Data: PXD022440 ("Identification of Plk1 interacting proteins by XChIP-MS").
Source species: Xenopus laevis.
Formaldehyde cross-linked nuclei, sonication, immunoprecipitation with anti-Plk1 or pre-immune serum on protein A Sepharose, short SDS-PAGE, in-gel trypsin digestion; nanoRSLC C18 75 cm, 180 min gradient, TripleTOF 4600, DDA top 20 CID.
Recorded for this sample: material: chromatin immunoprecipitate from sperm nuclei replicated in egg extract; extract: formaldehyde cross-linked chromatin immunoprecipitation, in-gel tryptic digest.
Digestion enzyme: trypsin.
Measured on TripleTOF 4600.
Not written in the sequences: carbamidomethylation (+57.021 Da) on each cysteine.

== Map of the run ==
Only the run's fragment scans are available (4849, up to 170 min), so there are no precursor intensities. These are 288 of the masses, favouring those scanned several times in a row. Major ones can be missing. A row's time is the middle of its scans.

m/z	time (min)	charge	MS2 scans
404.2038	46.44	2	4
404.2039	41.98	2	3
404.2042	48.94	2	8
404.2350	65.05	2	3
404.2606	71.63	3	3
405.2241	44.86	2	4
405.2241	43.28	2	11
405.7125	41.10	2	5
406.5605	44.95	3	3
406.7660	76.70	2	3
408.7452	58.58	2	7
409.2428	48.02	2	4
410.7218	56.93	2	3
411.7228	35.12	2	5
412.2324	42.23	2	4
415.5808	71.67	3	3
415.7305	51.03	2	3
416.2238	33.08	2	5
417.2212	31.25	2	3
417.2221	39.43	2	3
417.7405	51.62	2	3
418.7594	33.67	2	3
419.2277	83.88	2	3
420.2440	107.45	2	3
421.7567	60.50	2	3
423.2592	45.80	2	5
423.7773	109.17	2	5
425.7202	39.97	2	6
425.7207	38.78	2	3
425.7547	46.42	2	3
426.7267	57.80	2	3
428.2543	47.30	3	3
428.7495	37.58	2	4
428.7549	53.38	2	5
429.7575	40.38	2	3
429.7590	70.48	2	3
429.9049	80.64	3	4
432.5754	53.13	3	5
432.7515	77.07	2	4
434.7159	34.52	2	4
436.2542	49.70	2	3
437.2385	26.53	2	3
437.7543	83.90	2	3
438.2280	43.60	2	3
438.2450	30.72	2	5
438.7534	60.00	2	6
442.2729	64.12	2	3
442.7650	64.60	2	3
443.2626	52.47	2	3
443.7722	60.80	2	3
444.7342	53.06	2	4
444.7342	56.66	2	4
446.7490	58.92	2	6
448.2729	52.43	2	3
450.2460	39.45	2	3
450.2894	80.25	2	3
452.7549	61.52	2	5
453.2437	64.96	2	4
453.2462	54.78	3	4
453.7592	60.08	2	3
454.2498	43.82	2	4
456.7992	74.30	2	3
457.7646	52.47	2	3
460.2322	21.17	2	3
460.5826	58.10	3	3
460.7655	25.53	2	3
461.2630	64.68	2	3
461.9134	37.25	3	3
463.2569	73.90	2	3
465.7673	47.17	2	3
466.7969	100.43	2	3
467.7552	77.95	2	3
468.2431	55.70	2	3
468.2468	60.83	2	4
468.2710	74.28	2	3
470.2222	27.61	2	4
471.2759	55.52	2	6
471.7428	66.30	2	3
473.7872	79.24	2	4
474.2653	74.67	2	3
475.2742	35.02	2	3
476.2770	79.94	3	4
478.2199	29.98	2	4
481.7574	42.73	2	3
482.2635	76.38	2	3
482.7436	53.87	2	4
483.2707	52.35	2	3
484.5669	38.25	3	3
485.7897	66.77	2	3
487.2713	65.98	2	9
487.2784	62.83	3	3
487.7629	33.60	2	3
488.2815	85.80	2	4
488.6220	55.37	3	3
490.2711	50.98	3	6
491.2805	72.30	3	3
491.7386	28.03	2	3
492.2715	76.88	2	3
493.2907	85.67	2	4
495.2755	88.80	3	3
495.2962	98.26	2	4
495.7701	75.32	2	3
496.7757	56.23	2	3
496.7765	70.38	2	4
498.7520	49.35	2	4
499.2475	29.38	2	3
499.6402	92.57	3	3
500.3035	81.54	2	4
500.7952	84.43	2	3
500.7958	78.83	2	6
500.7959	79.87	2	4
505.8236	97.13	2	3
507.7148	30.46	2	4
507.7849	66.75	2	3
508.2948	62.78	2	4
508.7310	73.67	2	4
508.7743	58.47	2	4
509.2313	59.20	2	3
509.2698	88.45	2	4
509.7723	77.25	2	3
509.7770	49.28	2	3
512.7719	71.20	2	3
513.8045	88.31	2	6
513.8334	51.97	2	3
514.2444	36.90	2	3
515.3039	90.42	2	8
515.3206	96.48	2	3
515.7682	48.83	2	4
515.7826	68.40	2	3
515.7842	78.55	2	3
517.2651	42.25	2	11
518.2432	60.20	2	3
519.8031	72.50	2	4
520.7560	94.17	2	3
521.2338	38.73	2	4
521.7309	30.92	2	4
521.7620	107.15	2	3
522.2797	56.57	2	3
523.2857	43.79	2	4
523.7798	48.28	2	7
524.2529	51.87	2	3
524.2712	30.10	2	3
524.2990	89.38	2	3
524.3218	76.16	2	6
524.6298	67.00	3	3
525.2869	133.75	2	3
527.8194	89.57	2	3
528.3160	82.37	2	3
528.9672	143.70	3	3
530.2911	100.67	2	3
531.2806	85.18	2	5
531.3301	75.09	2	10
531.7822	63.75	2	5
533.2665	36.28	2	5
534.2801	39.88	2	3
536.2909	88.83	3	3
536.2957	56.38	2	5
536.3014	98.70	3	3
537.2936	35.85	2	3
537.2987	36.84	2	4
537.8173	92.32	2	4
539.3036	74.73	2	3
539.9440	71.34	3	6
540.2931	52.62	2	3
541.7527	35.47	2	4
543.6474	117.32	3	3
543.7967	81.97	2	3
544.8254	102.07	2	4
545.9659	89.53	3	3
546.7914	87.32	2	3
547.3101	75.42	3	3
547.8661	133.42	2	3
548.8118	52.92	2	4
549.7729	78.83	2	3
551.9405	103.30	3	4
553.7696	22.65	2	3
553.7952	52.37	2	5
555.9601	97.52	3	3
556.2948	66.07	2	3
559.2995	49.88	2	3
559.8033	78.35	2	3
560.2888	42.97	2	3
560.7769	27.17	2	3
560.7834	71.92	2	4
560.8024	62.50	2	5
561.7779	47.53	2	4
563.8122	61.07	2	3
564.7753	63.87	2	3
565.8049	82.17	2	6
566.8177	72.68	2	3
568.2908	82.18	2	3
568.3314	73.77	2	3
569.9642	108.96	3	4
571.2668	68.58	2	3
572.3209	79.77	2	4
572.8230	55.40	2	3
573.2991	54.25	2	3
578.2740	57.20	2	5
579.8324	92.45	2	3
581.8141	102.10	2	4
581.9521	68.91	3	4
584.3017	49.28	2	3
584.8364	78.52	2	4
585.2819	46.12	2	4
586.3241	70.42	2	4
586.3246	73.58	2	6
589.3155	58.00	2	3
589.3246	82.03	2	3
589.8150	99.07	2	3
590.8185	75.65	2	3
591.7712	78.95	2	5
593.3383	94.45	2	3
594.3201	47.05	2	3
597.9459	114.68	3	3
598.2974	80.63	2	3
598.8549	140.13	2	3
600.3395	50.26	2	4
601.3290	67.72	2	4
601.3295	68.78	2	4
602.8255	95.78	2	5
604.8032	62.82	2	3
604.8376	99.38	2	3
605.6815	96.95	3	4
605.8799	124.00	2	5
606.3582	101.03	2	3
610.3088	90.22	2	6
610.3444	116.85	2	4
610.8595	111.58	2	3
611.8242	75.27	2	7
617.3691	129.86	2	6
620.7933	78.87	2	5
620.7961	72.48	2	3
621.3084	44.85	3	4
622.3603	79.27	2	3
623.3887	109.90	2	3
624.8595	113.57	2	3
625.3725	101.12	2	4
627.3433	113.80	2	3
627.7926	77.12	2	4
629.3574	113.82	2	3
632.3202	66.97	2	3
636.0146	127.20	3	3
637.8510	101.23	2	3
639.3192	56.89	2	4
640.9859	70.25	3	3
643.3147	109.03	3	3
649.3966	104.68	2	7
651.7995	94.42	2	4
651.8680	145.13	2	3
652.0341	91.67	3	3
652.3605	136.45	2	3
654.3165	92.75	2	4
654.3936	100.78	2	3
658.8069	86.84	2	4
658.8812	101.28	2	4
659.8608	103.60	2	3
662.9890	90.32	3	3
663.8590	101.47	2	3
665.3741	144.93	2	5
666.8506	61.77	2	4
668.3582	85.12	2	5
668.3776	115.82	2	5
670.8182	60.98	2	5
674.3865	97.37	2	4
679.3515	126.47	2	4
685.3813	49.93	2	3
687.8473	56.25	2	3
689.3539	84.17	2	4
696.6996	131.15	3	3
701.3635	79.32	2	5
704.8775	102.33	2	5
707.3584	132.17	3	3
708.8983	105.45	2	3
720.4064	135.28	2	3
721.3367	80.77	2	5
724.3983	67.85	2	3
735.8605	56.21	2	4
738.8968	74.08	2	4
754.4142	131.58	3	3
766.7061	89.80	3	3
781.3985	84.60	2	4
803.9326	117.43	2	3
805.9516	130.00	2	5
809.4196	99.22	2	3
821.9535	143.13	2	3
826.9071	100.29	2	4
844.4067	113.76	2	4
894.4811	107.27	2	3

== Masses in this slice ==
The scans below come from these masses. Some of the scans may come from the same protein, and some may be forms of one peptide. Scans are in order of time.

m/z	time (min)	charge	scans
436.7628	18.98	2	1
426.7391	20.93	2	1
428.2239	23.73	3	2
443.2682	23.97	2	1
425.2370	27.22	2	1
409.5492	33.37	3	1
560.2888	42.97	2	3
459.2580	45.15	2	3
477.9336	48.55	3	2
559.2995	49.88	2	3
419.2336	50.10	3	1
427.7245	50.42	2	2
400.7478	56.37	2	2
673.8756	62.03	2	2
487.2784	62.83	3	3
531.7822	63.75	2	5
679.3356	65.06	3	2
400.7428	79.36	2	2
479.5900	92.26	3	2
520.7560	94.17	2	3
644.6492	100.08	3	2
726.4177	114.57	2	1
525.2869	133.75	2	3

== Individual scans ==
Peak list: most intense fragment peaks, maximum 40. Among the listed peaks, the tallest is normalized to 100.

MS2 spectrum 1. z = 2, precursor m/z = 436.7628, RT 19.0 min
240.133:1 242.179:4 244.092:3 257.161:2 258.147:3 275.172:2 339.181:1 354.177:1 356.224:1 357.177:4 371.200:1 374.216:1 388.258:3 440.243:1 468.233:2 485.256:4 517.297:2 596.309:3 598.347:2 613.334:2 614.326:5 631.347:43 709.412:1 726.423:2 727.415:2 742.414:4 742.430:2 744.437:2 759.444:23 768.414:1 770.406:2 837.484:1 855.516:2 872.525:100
Ion assignments: {"275.172": "y2+ +QK", "388.258": "y3+ +L", "517.297": "y4+ +E", "631.347": "y5+ +N", "759.444": "y6+ +K", "356.224": "b3+ +LKN", "598.347": "b5+ +EL", "726.423": "b6+ +Q", "257.161": "y2-H2O+", "258.147": "y2-NH3+", "613.334": "y5-H2O+", "614.326": "y5-NH3+", "742.414": "y6-NH3+", "872.525": "precursor+", "357.177": "internal-NEL"}
Hits:
#1 LKNELQK - 98%
Source protein: Protein FAM162A isoform X1 (LOC108709281, A0A1L8H5J9)

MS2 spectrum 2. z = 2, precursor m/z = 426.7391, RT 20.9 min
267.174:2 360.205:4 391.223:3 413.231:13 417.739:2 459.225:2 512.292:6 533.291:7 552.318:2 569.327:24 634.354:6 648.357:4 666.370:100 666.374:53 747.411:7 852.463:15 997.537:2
Ion assignments: {"413.231": "y3+ +HTR", "512.292": "y4+ +V", "666.370": "y6+ +PG", "648.357": "y6-H2O+", "417.739": "precursor-H2O++", "852.463": "precursor+"}
Hits:
#1 SVPGVHTR - 90%
Source protein: Isocitrate dehydrogenase [NAD] subunit, mitochondrial (XELAEV_18041787mg, A0A974C2M7)

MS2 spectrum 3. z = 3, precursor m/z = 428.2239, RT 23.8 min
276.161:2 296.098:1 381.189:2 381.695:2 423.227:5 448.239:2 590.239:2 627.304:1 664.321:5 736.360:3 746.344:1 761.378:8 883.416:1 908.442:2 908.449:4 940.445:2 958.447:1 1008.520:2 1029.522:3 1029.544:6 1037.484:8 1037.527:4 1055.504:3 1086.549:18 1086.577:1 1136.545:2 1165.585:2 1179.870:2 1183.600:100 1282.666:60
Ion assignments: {"276.161": "y2+ +EK", "423.227": "y3+ +F", "736.360": "y6+ +PTD", "1029.522": "y8+ +HR", "1086.549": "y9+ +G", "1183.600": "y10+ +P", "1136.545": "b10+", "1165.585": "y10-H2O+", "1282.666": "precursor+"}
Hits:
#1 VPGHRPTDFEK - 99%
Source protein: Protein FAM162A isoform X1 (LOC108709281, A0A1L8H5J9)

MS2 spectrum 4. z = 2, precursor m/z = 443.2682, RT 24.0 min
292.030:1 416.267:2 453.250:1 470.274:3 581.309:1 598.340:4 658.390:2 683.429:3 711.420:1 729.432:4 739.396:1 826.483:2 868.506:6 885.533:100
Ion assignments: {"416.267": "y3+ +QIR", "658.390": "y5+ +LE", "729.432": "y6+ +A", "470.274": "b4+", "598.340": "b5+ +Q", "711.420": "b6+ +I", "453.250": "b4-NH3+", "581.309": "b5-NH3+", "683.429": "a6+", "885.533": "precursor+"}
Hits:
#1 RALEQIR - 95%
Source protein: NADH dehydrogenase [ubiquinone] 1 alpha subcomplex subunit 12 (XELAEV_18021220mg, A0A974DAY5)

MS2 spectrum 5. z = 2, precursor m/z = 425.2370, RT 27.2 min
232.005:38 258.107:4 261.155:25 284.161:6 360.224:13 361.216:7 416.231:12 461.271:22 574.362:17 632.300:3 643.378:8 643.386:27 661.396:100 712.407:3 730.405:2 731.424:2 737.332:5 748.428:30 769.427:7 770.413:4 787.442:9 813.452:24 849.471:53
Ion assignments: {"261.155": "y3+ +GGK", "360.224": "y4+ +V", "461.271": "y5+ +T", "574.362": "y6+ +L", "661.396": "y7+ +S", "748.428": "y8+ +S", "643.378": "y7-H2O+", "730.405": "y8-H2O+", "258.107": "b3-H2O+", "416.231": "precursor-H2O++", "849.471": "precursor+"}
Hits:
#1 TSSLTVGGK - 99%
Source protein: Large ribosomal subunit protein uL3m (XELAEV_18033187mg, A0A974CJ54)

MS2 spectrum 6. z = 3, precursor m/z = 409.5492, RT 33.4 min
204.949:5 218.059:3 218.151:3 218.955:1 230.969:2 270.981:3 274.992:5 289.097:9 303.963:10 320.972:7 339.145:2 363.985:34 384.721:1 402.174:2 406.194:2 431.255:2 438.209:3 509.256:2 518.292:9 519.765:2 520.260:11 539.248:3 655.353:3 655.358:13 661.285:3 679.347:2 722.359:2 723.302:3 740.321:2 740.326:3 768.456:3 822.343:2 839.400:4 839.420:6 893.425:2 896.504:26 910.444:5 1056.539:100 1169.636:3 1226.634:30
Ion assignments: {"218.151": "y2+ +AK", "431.255": "y4+ +NV", "518.292": "y5+ +S", "655.353": "y6+ +H", "384.721": "y7++ +I", "896.504": "y9+ +GA", "1056.539": "y10+ +C", "519.765": "y10-H2O++", "520.260": "y10-NH3++", "1226.634": "precursor+", "218.059": "internal-CG", "289.097": "internal-CGA", "438.209": "internal-HSNV"}
Hits:
#1 GLCGAIHSNVAK - 99%
Source protein: ATP synthase subunit gamma (XELAEV_18020916mg, A0A974D7U5)

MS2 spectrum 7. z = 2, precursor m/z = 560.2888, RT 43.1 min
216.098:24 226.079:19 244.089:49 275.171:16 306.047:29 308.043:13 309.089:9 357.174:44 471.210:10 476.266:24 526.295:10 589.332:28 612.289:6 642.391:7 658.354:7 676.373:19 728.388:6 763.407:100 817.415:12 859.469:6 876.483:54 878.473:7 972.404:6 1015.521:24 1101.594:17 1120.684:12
Ion assignments: {"275.171": "y3+ +AGK", "589.332": "y6+ +LSN", "676.373": "y7+ +S", "763.407": "y8+ +S", "876.483": "y9+ +I", "244.089": "b2+ +NE", "357.174": "b3+ +I", "658.354": "y7-H2O+", "226.079": "b2-H2O+", "216.098": "a2+"}
Hits:
#1 NEISSLSNAGK - 99%
Source protein: ATP synthase subunit gamma (XELAEV_18020916mg, A0A974D7U5)

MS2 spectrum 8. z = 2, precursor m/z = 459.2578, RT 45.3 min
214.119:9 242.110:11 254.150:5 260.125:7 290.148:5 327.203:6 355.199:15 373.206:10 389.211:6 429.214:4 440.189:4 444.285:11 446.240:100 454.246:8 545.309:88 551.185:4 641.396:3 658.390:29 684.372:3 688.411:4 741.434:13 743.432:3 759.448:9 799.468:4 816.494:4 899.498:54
Ion assignments: {"290.148": "y2+ +DR", "389.211": "y3+ +V", "446.240": "y4+ +G", "545.309": "y5+ +V", "658.390": "y6+ +L", "759.448": "y7+ +T", "260.125": "b3+ +TGT", "373.206": "b4+ +L", "429.214": "y4-NH3+", "741.434": "y7-H2O+", "242.110": "b3-H2O+", "355.199": "b4-H2O+"}
Hits:
#1 TGTLVGVDR - 99%
Source protein: NADH dehydrogenase [ubiquinone] 1 alpha subcomplex subunit 12 (XELAEV_18021220mg, A0A974DAY5)

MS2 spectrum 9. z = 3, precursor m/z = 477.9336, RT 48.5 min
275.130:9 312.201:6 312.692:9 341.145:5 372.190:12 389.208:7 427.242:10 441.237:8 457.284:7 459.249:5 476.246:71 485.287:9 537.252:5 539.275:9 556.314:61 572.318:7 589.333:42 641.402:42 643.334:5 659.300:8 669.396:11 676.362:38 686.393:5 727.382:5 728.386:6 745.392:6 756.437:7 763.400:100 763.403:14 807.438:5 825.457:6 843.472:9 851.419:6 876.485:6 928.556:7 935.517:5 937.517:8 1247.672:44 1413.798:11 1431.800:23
Relative to scan 7, this peptide measures about 312.22 Da heavier. The peaks in common include scan 7's y6+, y7+, y8+ and y9+. Moved by the same mass: that scan's b2+ to 556.314 (b5+ here), b3+ to 669.396 (b6+ here).
Ion assignments: {"389.208": "y4+", "476.246": "y5+ +S", "589.333": "y6+ +L", "676.362": "y7+ +S", "763.400": "y8+ +S", "876.485": "y9+ +I", "1247.672": "y12+ +KNE", "556.314": "b5+", "669.396": "b6+ +I", "756.437": "b7+ +S", "843.472": "b8+ +S", "643.334": "b13++", "372.190": "y4-NH3+", "572.318": "y6-NH3+", "745.392": "y8-H2O+", "539.275": "b5-NH3+", "825.457": "b8-H2O+", "641.402": "a6+"}
Hits:
#1 AIKNEISSLSNAGK - 99%
Source protein: ATP synthase subunit gamma (XELAEV_18020916mg, A0A974D7U5)

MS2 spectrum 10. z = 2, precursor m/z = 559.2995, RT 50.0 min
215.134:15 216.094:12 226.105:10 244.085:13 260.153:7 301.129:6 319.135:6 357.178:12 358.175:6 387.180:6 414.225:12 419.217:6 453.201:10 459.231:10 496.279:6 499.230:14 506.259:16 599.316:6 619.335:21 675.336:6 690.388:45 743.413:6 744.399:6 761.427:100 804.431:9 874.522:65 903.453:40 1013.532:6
Ion assignments: {"419.217": "y4+", "506.259": "y5+ +S", "619.335": "y6+ +L", "690.388": "y7+ +A", "761.427": "y8+ +A", "357.178": "b3+ +NEI", "743.413": "y8-H2O+", "744.399": "y8-NH3+", "216.094": "a2+"}
Hits:
#1 NEIAALSNTGK - 99%
Source protein: a variant or close relative of ATP synthase subunit gamma (XELAEV_18020916mg, A0A974D7U5)

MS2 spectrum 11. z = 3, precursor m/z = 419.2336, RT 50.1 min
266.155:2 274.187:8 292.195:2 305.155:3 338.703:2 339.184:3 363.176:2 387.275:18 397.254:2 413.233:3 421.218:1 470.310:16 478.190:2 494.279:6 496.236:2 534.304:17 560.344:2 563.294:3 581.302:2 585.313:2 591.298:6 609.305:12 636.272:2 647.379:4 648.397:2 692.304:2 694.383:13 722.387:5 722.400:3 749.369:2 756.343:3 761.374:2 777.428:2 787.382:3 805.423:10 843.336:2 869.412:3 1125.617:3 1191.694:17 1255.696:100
Ion assignments: {"274.187": "y2+ +VR", "387.275": "y3+ +I", "534.304": "y4+ +M[+15.9949]", "647.379": "y5+ +I", "494.279": "b4+", "609.305": "b5+ +D", "305.155": "b5++", "722.387": "b6+ +I", "869.412": "b7+ +M[+15.9949]", "470.310": "y4-CH4SO+", "363.176": "b3-H2O+", "591.298": "b5-H2O+", "805.423": "b7-CH4SO+", "413.233": "precursor-H2O+++", "1255.696": "precursor+"}
Hits:
#1 HKDIDIM[+15.9949]IVR - 99%
Source protein: Isocitrate dehydrogenase [NAD] subunit, mitochondrial (XELAEV_18041787mg, A0A974C2M7)

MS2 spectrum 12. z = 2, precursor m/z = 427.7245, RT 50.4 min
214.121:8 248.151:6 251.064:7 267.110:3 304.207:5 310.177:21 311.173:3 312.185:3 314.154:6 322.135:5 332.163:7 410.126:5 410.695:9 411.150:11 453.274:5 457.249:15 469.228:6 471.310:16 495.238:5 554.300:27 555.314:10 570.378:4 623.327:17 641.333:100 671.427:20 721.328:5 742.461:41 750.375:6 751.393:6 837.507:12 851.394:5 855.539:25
Ion assignments: {"310.177": "y2+ +YK", "457.249": "y3+ +F", "554.300": "y4+ +P", "641.333": "y5+ +S", "214.121": "b2+ +NV", "623.327": "y5-H2O+", "314.154": "internal-SPF-H2O", "332.163": "internal-SPF"}
Hits:
#1 NVSPFYK - 98%
Source protein: Large ribosomal subunit protein uL3m (XELAEV_18033187mg, A0A974CJ54)

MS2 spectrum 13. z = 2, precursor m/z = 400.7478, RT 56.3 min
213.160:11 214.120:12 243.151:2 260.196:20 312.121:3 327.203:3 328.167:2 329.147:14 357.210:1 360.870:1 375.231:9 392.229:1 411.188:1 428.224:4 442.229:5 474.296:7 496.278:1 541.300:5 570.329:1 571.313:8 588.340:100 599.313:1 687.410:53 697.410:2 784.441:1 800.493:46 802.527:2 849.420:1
Ion assignments: {"260.196": "y2+ +LK", "375.231": "y3+ +D", "474.296": "y4+ +V", "588.340": "y5+ +N", "687.410": "y6+ +V", "213.160": "b2+ +IV", "327.203": "b3+ +N", "541.300": "b5+ +VD", "357.210": "y3-H2O+", "570.329": "y5-H2O+", "571.313": "y5-NH3+", "392.229": "precursor-NH3++", "800.493": "precursor+", "214.120": "internal-VN", "329.147": "internal-NVD", "442.229": "internal-NVDL"}
Hits:
#1 IVNVDLK - 99%
Source protein: Aurora kinase B-A (aurkb-a, Q6DE08) (or a close relative)

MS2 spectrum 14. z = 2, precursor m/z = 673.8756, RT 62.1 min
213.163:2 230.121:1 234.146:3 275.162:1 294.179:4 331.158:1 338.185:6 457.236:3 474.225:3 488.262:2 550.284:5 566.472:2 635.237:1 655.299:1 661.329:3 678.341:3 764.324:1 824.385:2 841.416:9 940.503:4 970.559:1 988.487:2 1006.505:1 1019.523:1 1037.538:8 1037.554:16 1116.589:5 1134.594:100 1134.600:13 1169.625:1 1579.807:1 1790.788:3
Ion assignments: {"234.146": "y2+ +SK", "550.284": "y5+ +STQ", "678.341": "y6+ +Q", "841.416": "y7+ +Y", "940.503": "y8+ +V", "1037.538": "y9+ +P", "1134.594": "y10+ +P", "213.163": "b2+ +VL", "661.329": "y6-NH3+", "331.158": "y6-NH3++", "824.385": "y7-NH3+", "1019.523": "y9-H2O+", "1116.589": "y10-H2O+"}
Hits:
#1 VLPPVYQSTQSK - 99%
Source protein: Aurora kinase B-A (aurkb-a, Q6DE08)

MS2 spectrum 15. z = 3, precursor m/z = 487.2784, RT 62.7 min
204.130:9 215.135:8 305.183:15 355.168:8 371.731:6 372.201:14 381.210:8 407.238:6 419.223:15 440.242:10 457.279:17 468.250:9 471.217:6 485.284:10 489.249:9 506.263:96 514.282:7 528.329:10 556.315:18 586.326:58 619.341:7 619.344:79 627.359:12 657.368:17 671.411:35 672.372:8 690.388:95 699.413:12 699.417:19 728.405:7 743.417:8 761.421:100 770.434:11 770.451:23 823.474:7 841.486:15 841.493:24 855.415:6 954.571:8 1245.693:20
Relative to scan 10, the neutral mass is about 342.23 Da heavier. The peaks in common include that scan's y4+, y5+, y6+, y7+ and y8+. Moved by the same mass: scan 10's b3+ to 699.413 (b6+ here).
Ion assignments: {"305.183": "y3+ +TGK", "419.223": "y4+ +N", "506.263": "y5+ +S", "619.341": "y6+ +L", "690.388": "y7+ +A", "761.421": "y8+ +A", "381.210": "y8++", "1245.693": "y12+", "215.135": "b2+ +TI", "457.279": "b4+ +KN", "586.326": "b5+ +E", "699.413": "b6+ +I", "770.434": "b7+ +A", "841.486": "b8+ +A", "954.571": "b9+ +L", "657.368": "b13++", "672.372": "y7-H2O+", "743.417": "y8-H2O+", "372.201": "y8-H2O++", "440.242": "b4-NH3+", "823.474": "b8-H2O+", "671.411": "a6+"}
Hits:
#1 TIKNEIAALSNTGK - 99%
Source protein: a variant or close relative of ATP synthase subunit gamma (XELAEV_18020916mg, A0A974D7U5)

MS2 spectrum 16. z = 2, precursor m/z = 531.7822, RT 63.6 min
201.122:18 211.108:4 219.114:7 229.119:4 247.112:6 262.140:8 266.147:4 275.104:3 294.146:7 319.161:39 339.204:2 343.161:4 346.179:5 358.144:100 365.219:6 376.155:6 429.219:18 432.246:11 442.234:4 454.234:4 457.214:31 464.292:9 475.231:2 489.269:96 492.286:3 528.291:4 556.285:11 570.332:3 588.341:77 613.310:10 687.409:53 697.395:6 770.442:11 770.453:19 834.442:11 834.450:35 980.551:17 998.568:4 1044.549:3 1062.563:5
Ion assignments: {"262.140": "y2+ +DK", "319.161": "y3+ +G", "432.246": "y4+ +I", "489.269": "y5+ +G", "588.341": "y6+ +V", "687.409": "y7+ +V", "834.442": "y8+ +M[+15.9949]", "229.119": "b2+ +EV", "376.155": "b3+ +M[+15.9949]", "475.231": "b4+ +V", "570.332": "y6-H2O+", "770.442": "y8-CH4SO+", "211.108": "b2-H2O+", "358.144": "b3-H2O+", "457.214": "b4-H2O+", "556.285": "b5-H2O+", "613.310": "b6-H2O+", "201.122": "a2+", "247.112": "internal-VM[+15.9949]", "343.161": "internal-GIGD", "346.179": "internal-VM[+15.9949]V"}
Hits:
#1 EVM[+15.9949]VVGIGDK - 99%
Source protein: ATP synthase subunit gamma (XELAEV_18020916mg, A0A974D7U5)

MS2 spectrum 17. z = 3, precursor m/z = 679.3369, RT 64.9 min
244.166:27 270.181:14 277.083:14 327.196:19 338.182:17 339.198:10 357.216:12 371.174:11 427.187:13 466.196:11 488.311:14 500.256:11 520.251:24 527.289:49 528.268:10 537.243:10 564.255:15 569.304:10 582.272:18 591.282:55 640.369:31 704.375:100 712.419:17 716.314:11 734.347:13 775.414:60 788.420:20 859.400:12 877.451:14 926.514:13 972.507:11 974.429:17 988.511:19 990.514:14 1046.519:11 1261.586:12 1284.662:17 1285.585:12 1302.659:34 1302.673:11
Ion assignments: {"244.166": "y2+ +PK", "520.251": "y4+ +EM[+15.9949]", "591.282": "y5+ +A", "704.375": "y6+ +L", "775.414": "y7+ +A", "990.514": "y9+ +NT", "1302.659": "y12+ +PSQ", "270.181": "b3+ +VAV", "357.216": "b4+ +S", "734.347": "b7+ +TEM[+15.9949]", "1261.586": "b12+", "527.289": "y5-CH4SO+", "640.369": "y6-CH4SO+", "972.507": "y9-H2O+", "1284.662": "y12-H2O+", "339.198": "b4-H2O+", "569.304": "b6-H2O+"}
Hits:
#1 VAVSTEM[+15.9949]PSQNTALAEM[+15.9949]PK - 90%
Source protein: Aurora kinase B-A (aurkb-a, Q6DE08)

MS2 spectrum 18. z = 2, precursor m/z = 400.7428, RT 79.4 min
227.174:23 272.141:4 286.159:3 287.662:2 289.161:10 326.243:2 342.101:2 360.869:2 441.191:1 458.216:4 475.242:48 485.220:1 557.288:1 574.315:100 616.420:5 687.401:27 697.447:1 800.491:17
Ion assignments: {"289.161": "y3+ +GGR", "475.242": "y4+ +W", "574.315": "y5+ +V", "287.662": "y5++", "687.401": "y6+ +L", "227.174": "b2+ +IL", "326.243": "b3+ +V", "272.141": "y3-NH3+", "458.216": "y4-NH3+", "557.288": "y5-NH3+"}
Hits:
#1 ILVWGGR - 95%
Source protein: Protein FAM162A isoform X1 (LOC108709281, A0A1L8H5J9)

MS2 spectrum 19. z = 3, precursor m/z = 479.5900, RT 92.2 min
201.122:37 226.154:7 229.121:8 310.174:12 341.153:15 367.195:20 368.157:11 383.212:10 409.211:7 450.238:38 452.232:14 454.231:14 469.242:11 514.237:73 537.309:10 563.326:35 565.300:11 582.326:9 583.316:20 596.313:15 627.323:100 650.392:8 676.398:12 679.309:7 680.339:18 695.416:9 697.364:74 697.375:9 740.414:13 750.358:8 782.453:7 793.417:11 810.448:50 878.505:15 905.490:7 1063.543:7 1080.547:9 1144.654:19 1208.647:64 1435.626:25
Ion assignments: {"310.174": "y2+ +YK", "367.195": "y3+ +G", "514.237": "y4+ +M[+15.9949]", "627.323": "y5+ +L", "740.414": "y6+ +L", "1080.547": "y9+ +PEN", "1208.647": "y10+ +K", "229.121": "b2+ +DI", "583.316": "b5+ +KPE", "697.364": "b6+ +N", "810.448": "b7+ +L", "450.238": "y4-CH4SO+", "563.326": "y5-CH4SO+", "1063.543": "y9-NH3+", "1144.654": "y10-CH4SO+", "596.313": "y10-NH3++", "565.300": "b5-H2O+", "680.339": "b6-NH3+", "793.417": "b7-NH3+", "201.122": "a2+", "782.453": "a7+", "454.231": "internal-PENL", "469.242": "internal-KPEN"}
Hits:
#1 DIKPENLLM[+15.9949]GYK - 99%
Source protein: Aurora kinase B-A (aurkb-a, Q6DE08) (or a close relative)

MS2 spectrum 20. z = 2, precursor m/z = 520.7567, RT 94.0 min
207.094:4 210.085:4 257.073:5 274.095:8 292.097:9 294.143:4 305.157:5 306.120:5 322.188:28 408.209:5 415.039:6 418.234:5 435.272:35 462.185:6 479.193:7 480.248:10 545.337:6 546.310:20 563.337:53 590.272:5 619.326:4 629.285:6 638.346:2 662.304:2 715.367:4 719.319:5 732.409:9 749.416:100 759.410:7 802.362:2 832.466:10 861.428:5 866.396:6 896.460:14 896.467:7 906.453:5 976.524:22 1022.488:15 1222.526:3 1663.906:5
Ion assignments: {"322.188": "y2+ +FR", "435.272": "y3+ +L", "563.337": "y4+ +Q", "749.416": "y5+ +W", "896.460": "y6+ +M[+15.9949]", "292.097": "b3+ +GSM[+15.9949]", "719.319": "b6+ +WQL", "866.396": "b7+ +F", "305.157": "y2-NH3+", "546.310": "y4-NH3+", "462.185": "internal-M[+15.9949]WQ"}
Hits:
#1 GSM[+15.9949]WQLFR - 99%
Source protein: NADH dehydrogenase [ubiquinone] 1 alpha subcomplex subunit 12 (XELAEV_18021220mg, A0A974DAY5)

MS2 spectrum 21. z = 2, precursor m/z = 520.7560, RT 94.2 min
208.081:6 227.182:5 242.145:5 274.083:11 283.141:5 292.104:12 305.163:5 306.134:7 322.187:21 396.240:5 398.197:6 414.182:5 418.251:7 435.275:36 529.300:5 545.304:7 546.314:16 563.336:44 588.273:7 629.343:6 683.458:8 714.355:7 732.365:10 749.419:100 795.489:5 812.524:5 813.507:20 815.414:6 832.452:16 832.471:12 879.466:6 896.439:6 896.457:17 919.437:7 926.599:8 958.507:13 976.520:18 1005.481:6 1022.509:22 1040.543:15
Same precursor as scan 20 and at about the same time. The peaks in common include that scan's b3+, y2+, y3+, y4+ and y5+.
Ion assignments: {"322.187": "y2+ +FR", "435.275": "y3+ +L", "563.336": "y4+ +Q", "749.419": "y5+ +W", "896.439": "y6+ +M[+15.9949]", "292.104": "b3+ +GSM[+15.9949]", "305.163": "y2-NH3+", "418.251": "y3-NH3+", "546.314": "y4-NH3+", "832.452": "y6-CH4SO+", "274.083": "b3-H2O+", "414.182": "b4-CH4SO+"}
Hits:
#1 GSM[+15.9949]WQLFR - 99%
Source protein: NADH dehydrogenase [ubiquinone] 1 alpha subcomplex subunit 12 (XELAEV_18021220mg, A0A974DAY5)

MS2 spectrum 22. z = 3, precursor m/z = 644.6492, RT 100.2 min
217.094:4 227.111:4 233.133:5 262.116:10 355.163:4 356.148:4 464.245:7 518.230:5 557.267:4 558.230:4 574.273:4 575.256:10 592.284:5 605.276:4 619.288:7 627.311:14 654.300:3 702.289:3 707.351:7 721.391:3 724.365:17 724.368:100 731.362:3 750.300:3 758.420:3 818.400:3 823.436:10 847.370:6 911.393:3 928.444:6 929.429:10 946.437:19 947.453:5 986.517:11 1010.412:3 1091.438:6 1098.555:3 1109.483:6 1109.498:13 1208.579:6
Ion assignments: {"464.245": "y4+", "627.311": "y5+ +Y", "724.365": "y6+ +P", "823.436": "y7+ +V", "262.116": "b2+ +FN", "592.284": "b6+", "946.437": "b9+ +PEQ", "1109.483": "b10+ +Y", "1208.579": "b11+ +V", "574.273": "b6-H2O+", "575.256": "b6-NH3+", "355.163": "internal-PEQ", "518.230": "internal-PEQY"}
Hits:
#1 FNVSGSPEQYVPYSTTR - 90%
Source protein: NADH dehydrogenase [ubiquinone] 1 alpha subcomplex subunit 12 (XELAEV_18021220mg, A0A974DAY5)

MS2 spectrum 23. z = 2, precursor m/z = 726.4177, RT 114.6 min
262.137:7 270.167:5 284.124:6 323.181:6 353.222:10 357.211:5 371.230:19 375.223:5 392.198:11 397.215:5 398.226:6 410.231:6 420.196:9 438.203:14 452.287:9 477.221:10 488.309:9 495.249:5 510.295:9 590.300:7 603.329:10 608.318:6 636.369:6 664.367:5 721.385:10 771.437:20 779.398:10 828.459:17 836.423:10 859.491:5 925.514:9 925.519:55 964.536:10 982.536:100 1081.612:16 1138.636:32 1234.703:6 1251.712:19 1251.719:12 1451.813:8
Ion assignments: {"262.137": "y2+ +DK", "375.223": "y3+ +I", "488.309": "y4+ +L", "603.329": "y5+ +D", "771.437": "y7+ +PA", "828.459": "y8+ +G", "925.514": "y9+ +P", "982.536": "y10+ +G", "1081.612": "y11+ +V", "1138.636": "y12+ +G", "1251.712": "y13+ +L", "371.230": "b4+", "964.536": "b11+", "357.211": "y3-H2O+", "1234.703": "y13-NH3+", "353.222": "b4-H2O+", "452.287": "b5-H2O+", "1451.813": "precursor+", "438.203": "internal-PGPAD", "510.295": "internal-PADLI"}
Hits:
#1 TVLGVGPGPADLIDK - 99%
Source protein: Peptidyl-tRNA hydrolase 2, mitochondrial (ptrh2.L, A0A1L8HFU3)

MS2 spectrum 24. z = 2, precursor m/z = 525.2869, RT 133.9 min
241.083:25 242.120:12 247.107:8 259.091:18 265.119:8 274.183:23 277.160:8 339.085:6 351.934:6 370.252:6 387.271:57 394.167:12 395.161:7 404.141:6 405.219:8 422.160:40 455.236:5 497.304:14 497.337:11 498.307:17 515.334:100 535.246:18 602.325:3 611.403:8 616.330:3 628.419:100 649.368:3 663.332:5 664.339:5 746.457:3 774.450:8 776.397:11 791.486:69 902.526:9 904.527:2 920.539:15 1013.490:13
Ion assignments: {"274.183": "y2+ +VR", "387.271": "y3+ +L", "515.334": "y4+ +Q", "628.419": "y5+ +L", "791.486": "y6+ +Y", "920.539": "y7+ +E", "259.091": "b2+ +[+42.0106]-SE", "422.160": "b3+ +Y", "535.246": "b4+ +L", "776.397": "b6+ +QL", "370.252": "y3-NH3+", "498.307": "y4-NH3+", "611.403": "y5-NH3+", "774.450": "y6-NH3+", "902.526": "y7-H2O+", "241.083": "b2-H2O+", "404.141": "b3-H2O+", "394.167": "a3+", "405.219": "internal-YLQ"}
Hits:
#1 [+42.0106]-SEYLQLVR - 99%
Source protein: NADH dehydrogenase [ubiquinone] 1 alpha subcomplex subunit 12 (XELAEV_18021220mg, A0A974DAY5)

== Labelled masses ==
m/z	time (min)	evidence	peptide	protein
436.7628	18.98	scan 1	LKNELQK	Protein FAM162A isoform X1 (A0A1L8H5J9)
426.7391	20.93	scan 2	SVPGVHTR	Isocitrate dehydrogenase [NAD] subunit, mitochondrial (A0A974C2M7)
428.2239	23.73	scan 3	VPGHRPTDFEK	Protein FAM162A isoform X1 (A0A1L8H5J9)
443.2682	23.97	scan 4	RALEQIR	NADH dehydrogenase [ubiquinone] 1 alpha subcomplex subunit 12 (A0A974DAY5)
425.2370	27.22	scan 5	TSSLTVGGK	Large ribosomal subunit protein uL3m (A0A974CJ54)
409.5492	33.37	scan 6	GLCGAIHSNVAK	ATP synthase subunit gamma (A0A974D7U5)
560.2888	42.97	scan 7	NEISSLSNAGK	ATP synthase subunit gamma (A0A974D7U5)
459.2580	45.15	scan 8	TGTLVGVDR	NADH dehydrogenase [ubiquinone] 1 alpha subcomplex subunit 12 (A0A974DAY5)
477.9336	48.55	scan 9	AIKNEISSLSNAGK	ATP synthase subunit gamma (A0A974D7U5)
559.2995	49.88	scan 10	NEIAALSNTGK	a variant or close relative of ATP synthase subunit gamma (A0A974D7U5)
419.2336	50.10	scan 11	HKDIDIM[+15.9949]IVR	Isocitrate dehydrogenase [NAD] subunit, mitochondrial (A0A974C2M7)
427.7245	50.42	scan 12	NVSPFYK	Large ribosomal subunit protein uL3m (A0A974CJ54)
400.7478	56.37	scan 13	IVNVDLK	aurkb-a (or a close relative)
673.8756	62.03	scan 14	VLPPVYQSTQSK	aurkb-a
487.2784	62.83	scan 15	TIKNEIAALSNTGK	a variant or close relative of ATP synthase subunit gamma (A0A974D7U5)
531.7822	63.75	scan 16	EVM[+15.9949]VVGIGDK	ATP synthase subunit gamma (A0A974D7U5)
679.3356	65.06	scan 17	VAVSTEM[+15.9949]PSQNTALAEM[+15.9949]PK	aurkb-a
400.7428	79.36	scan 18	ILVWGGR	Protein FAM162A isoform X1 (A0A1L8H5J9)
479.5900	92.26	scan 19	DIKPENLLM[+15.9949]GYK	aurkb-a (or a close relative)
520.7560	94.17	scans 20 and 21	GSM[+15.9949]WQLFR	NADH dehydrogenase [ubiquinone] 1 alpha subcomplex subunit 12 (A0A974DAY5)
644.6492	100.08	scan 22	FNVSGSPEQYVPYSTTR	NADH dehydrogenase [ubiquinone] 1 alpha subcomplex subunit 12 (A0A974DAY5)
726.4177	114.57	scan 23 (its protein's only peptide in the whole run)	TVLGVGPGPADLIDK	ptrh2.L (rests on one peptide)
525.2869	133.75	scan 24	[+42.0106]-SEYLQLVR	NADH dehydrogenase [ubiquinone] 1 alpha subcomplex subunit 12 (A0A974DAY5)

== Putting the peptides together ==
- Scans 1, 3 and 18: 3 peptides of Protein FAM162A isoform X1 (LOC108709281, A0A1L8H5J9). These scans cover residues 64-74, 76-82 and 149-155 of its 160 residues.
- Scans 2 and 11: 2 peptides of Isocitrate dehydrogenase [NAD] subunit, mitochondrial (XELAEV_18041787mg, A0A974C2M7). These scans cover residues 209-226 of its 452 residues.
- Scans 4, 8, 20, 21, 22 and 24: 5 peptides of NADH dehydrogenase [ubiquinone] 1 alpha subcomplex subunit 12 (XELAEV_18021220mg, A0A974DAY5). These scans cover residues 2-16, 23-30, 36-44 and 116-132 of its 144 residues.
- Scans 5 and 12: 2 peptides of Large ribosomal subunit protein uL3m (XELAEV_18033187mg, A0A974CJ54). These scans cover residues 138-153 of its 342 residues.
- Scans 6, 7, 9, 10, 15 and 16: 6 peptides of ATP synthase subunit gamma (XELAEV_18020916mg, A0A974D7U5) or of its close relatives.
- Scans 13, 14, 17 and 19: 4 peptides of Aurora kinase B-A (aurkb-a, Q6DE08). These scans cover residues 67-85, 216-227, 301-307 and 350-361 of its 361 residues. 2 of the peptides could also come from a close relative.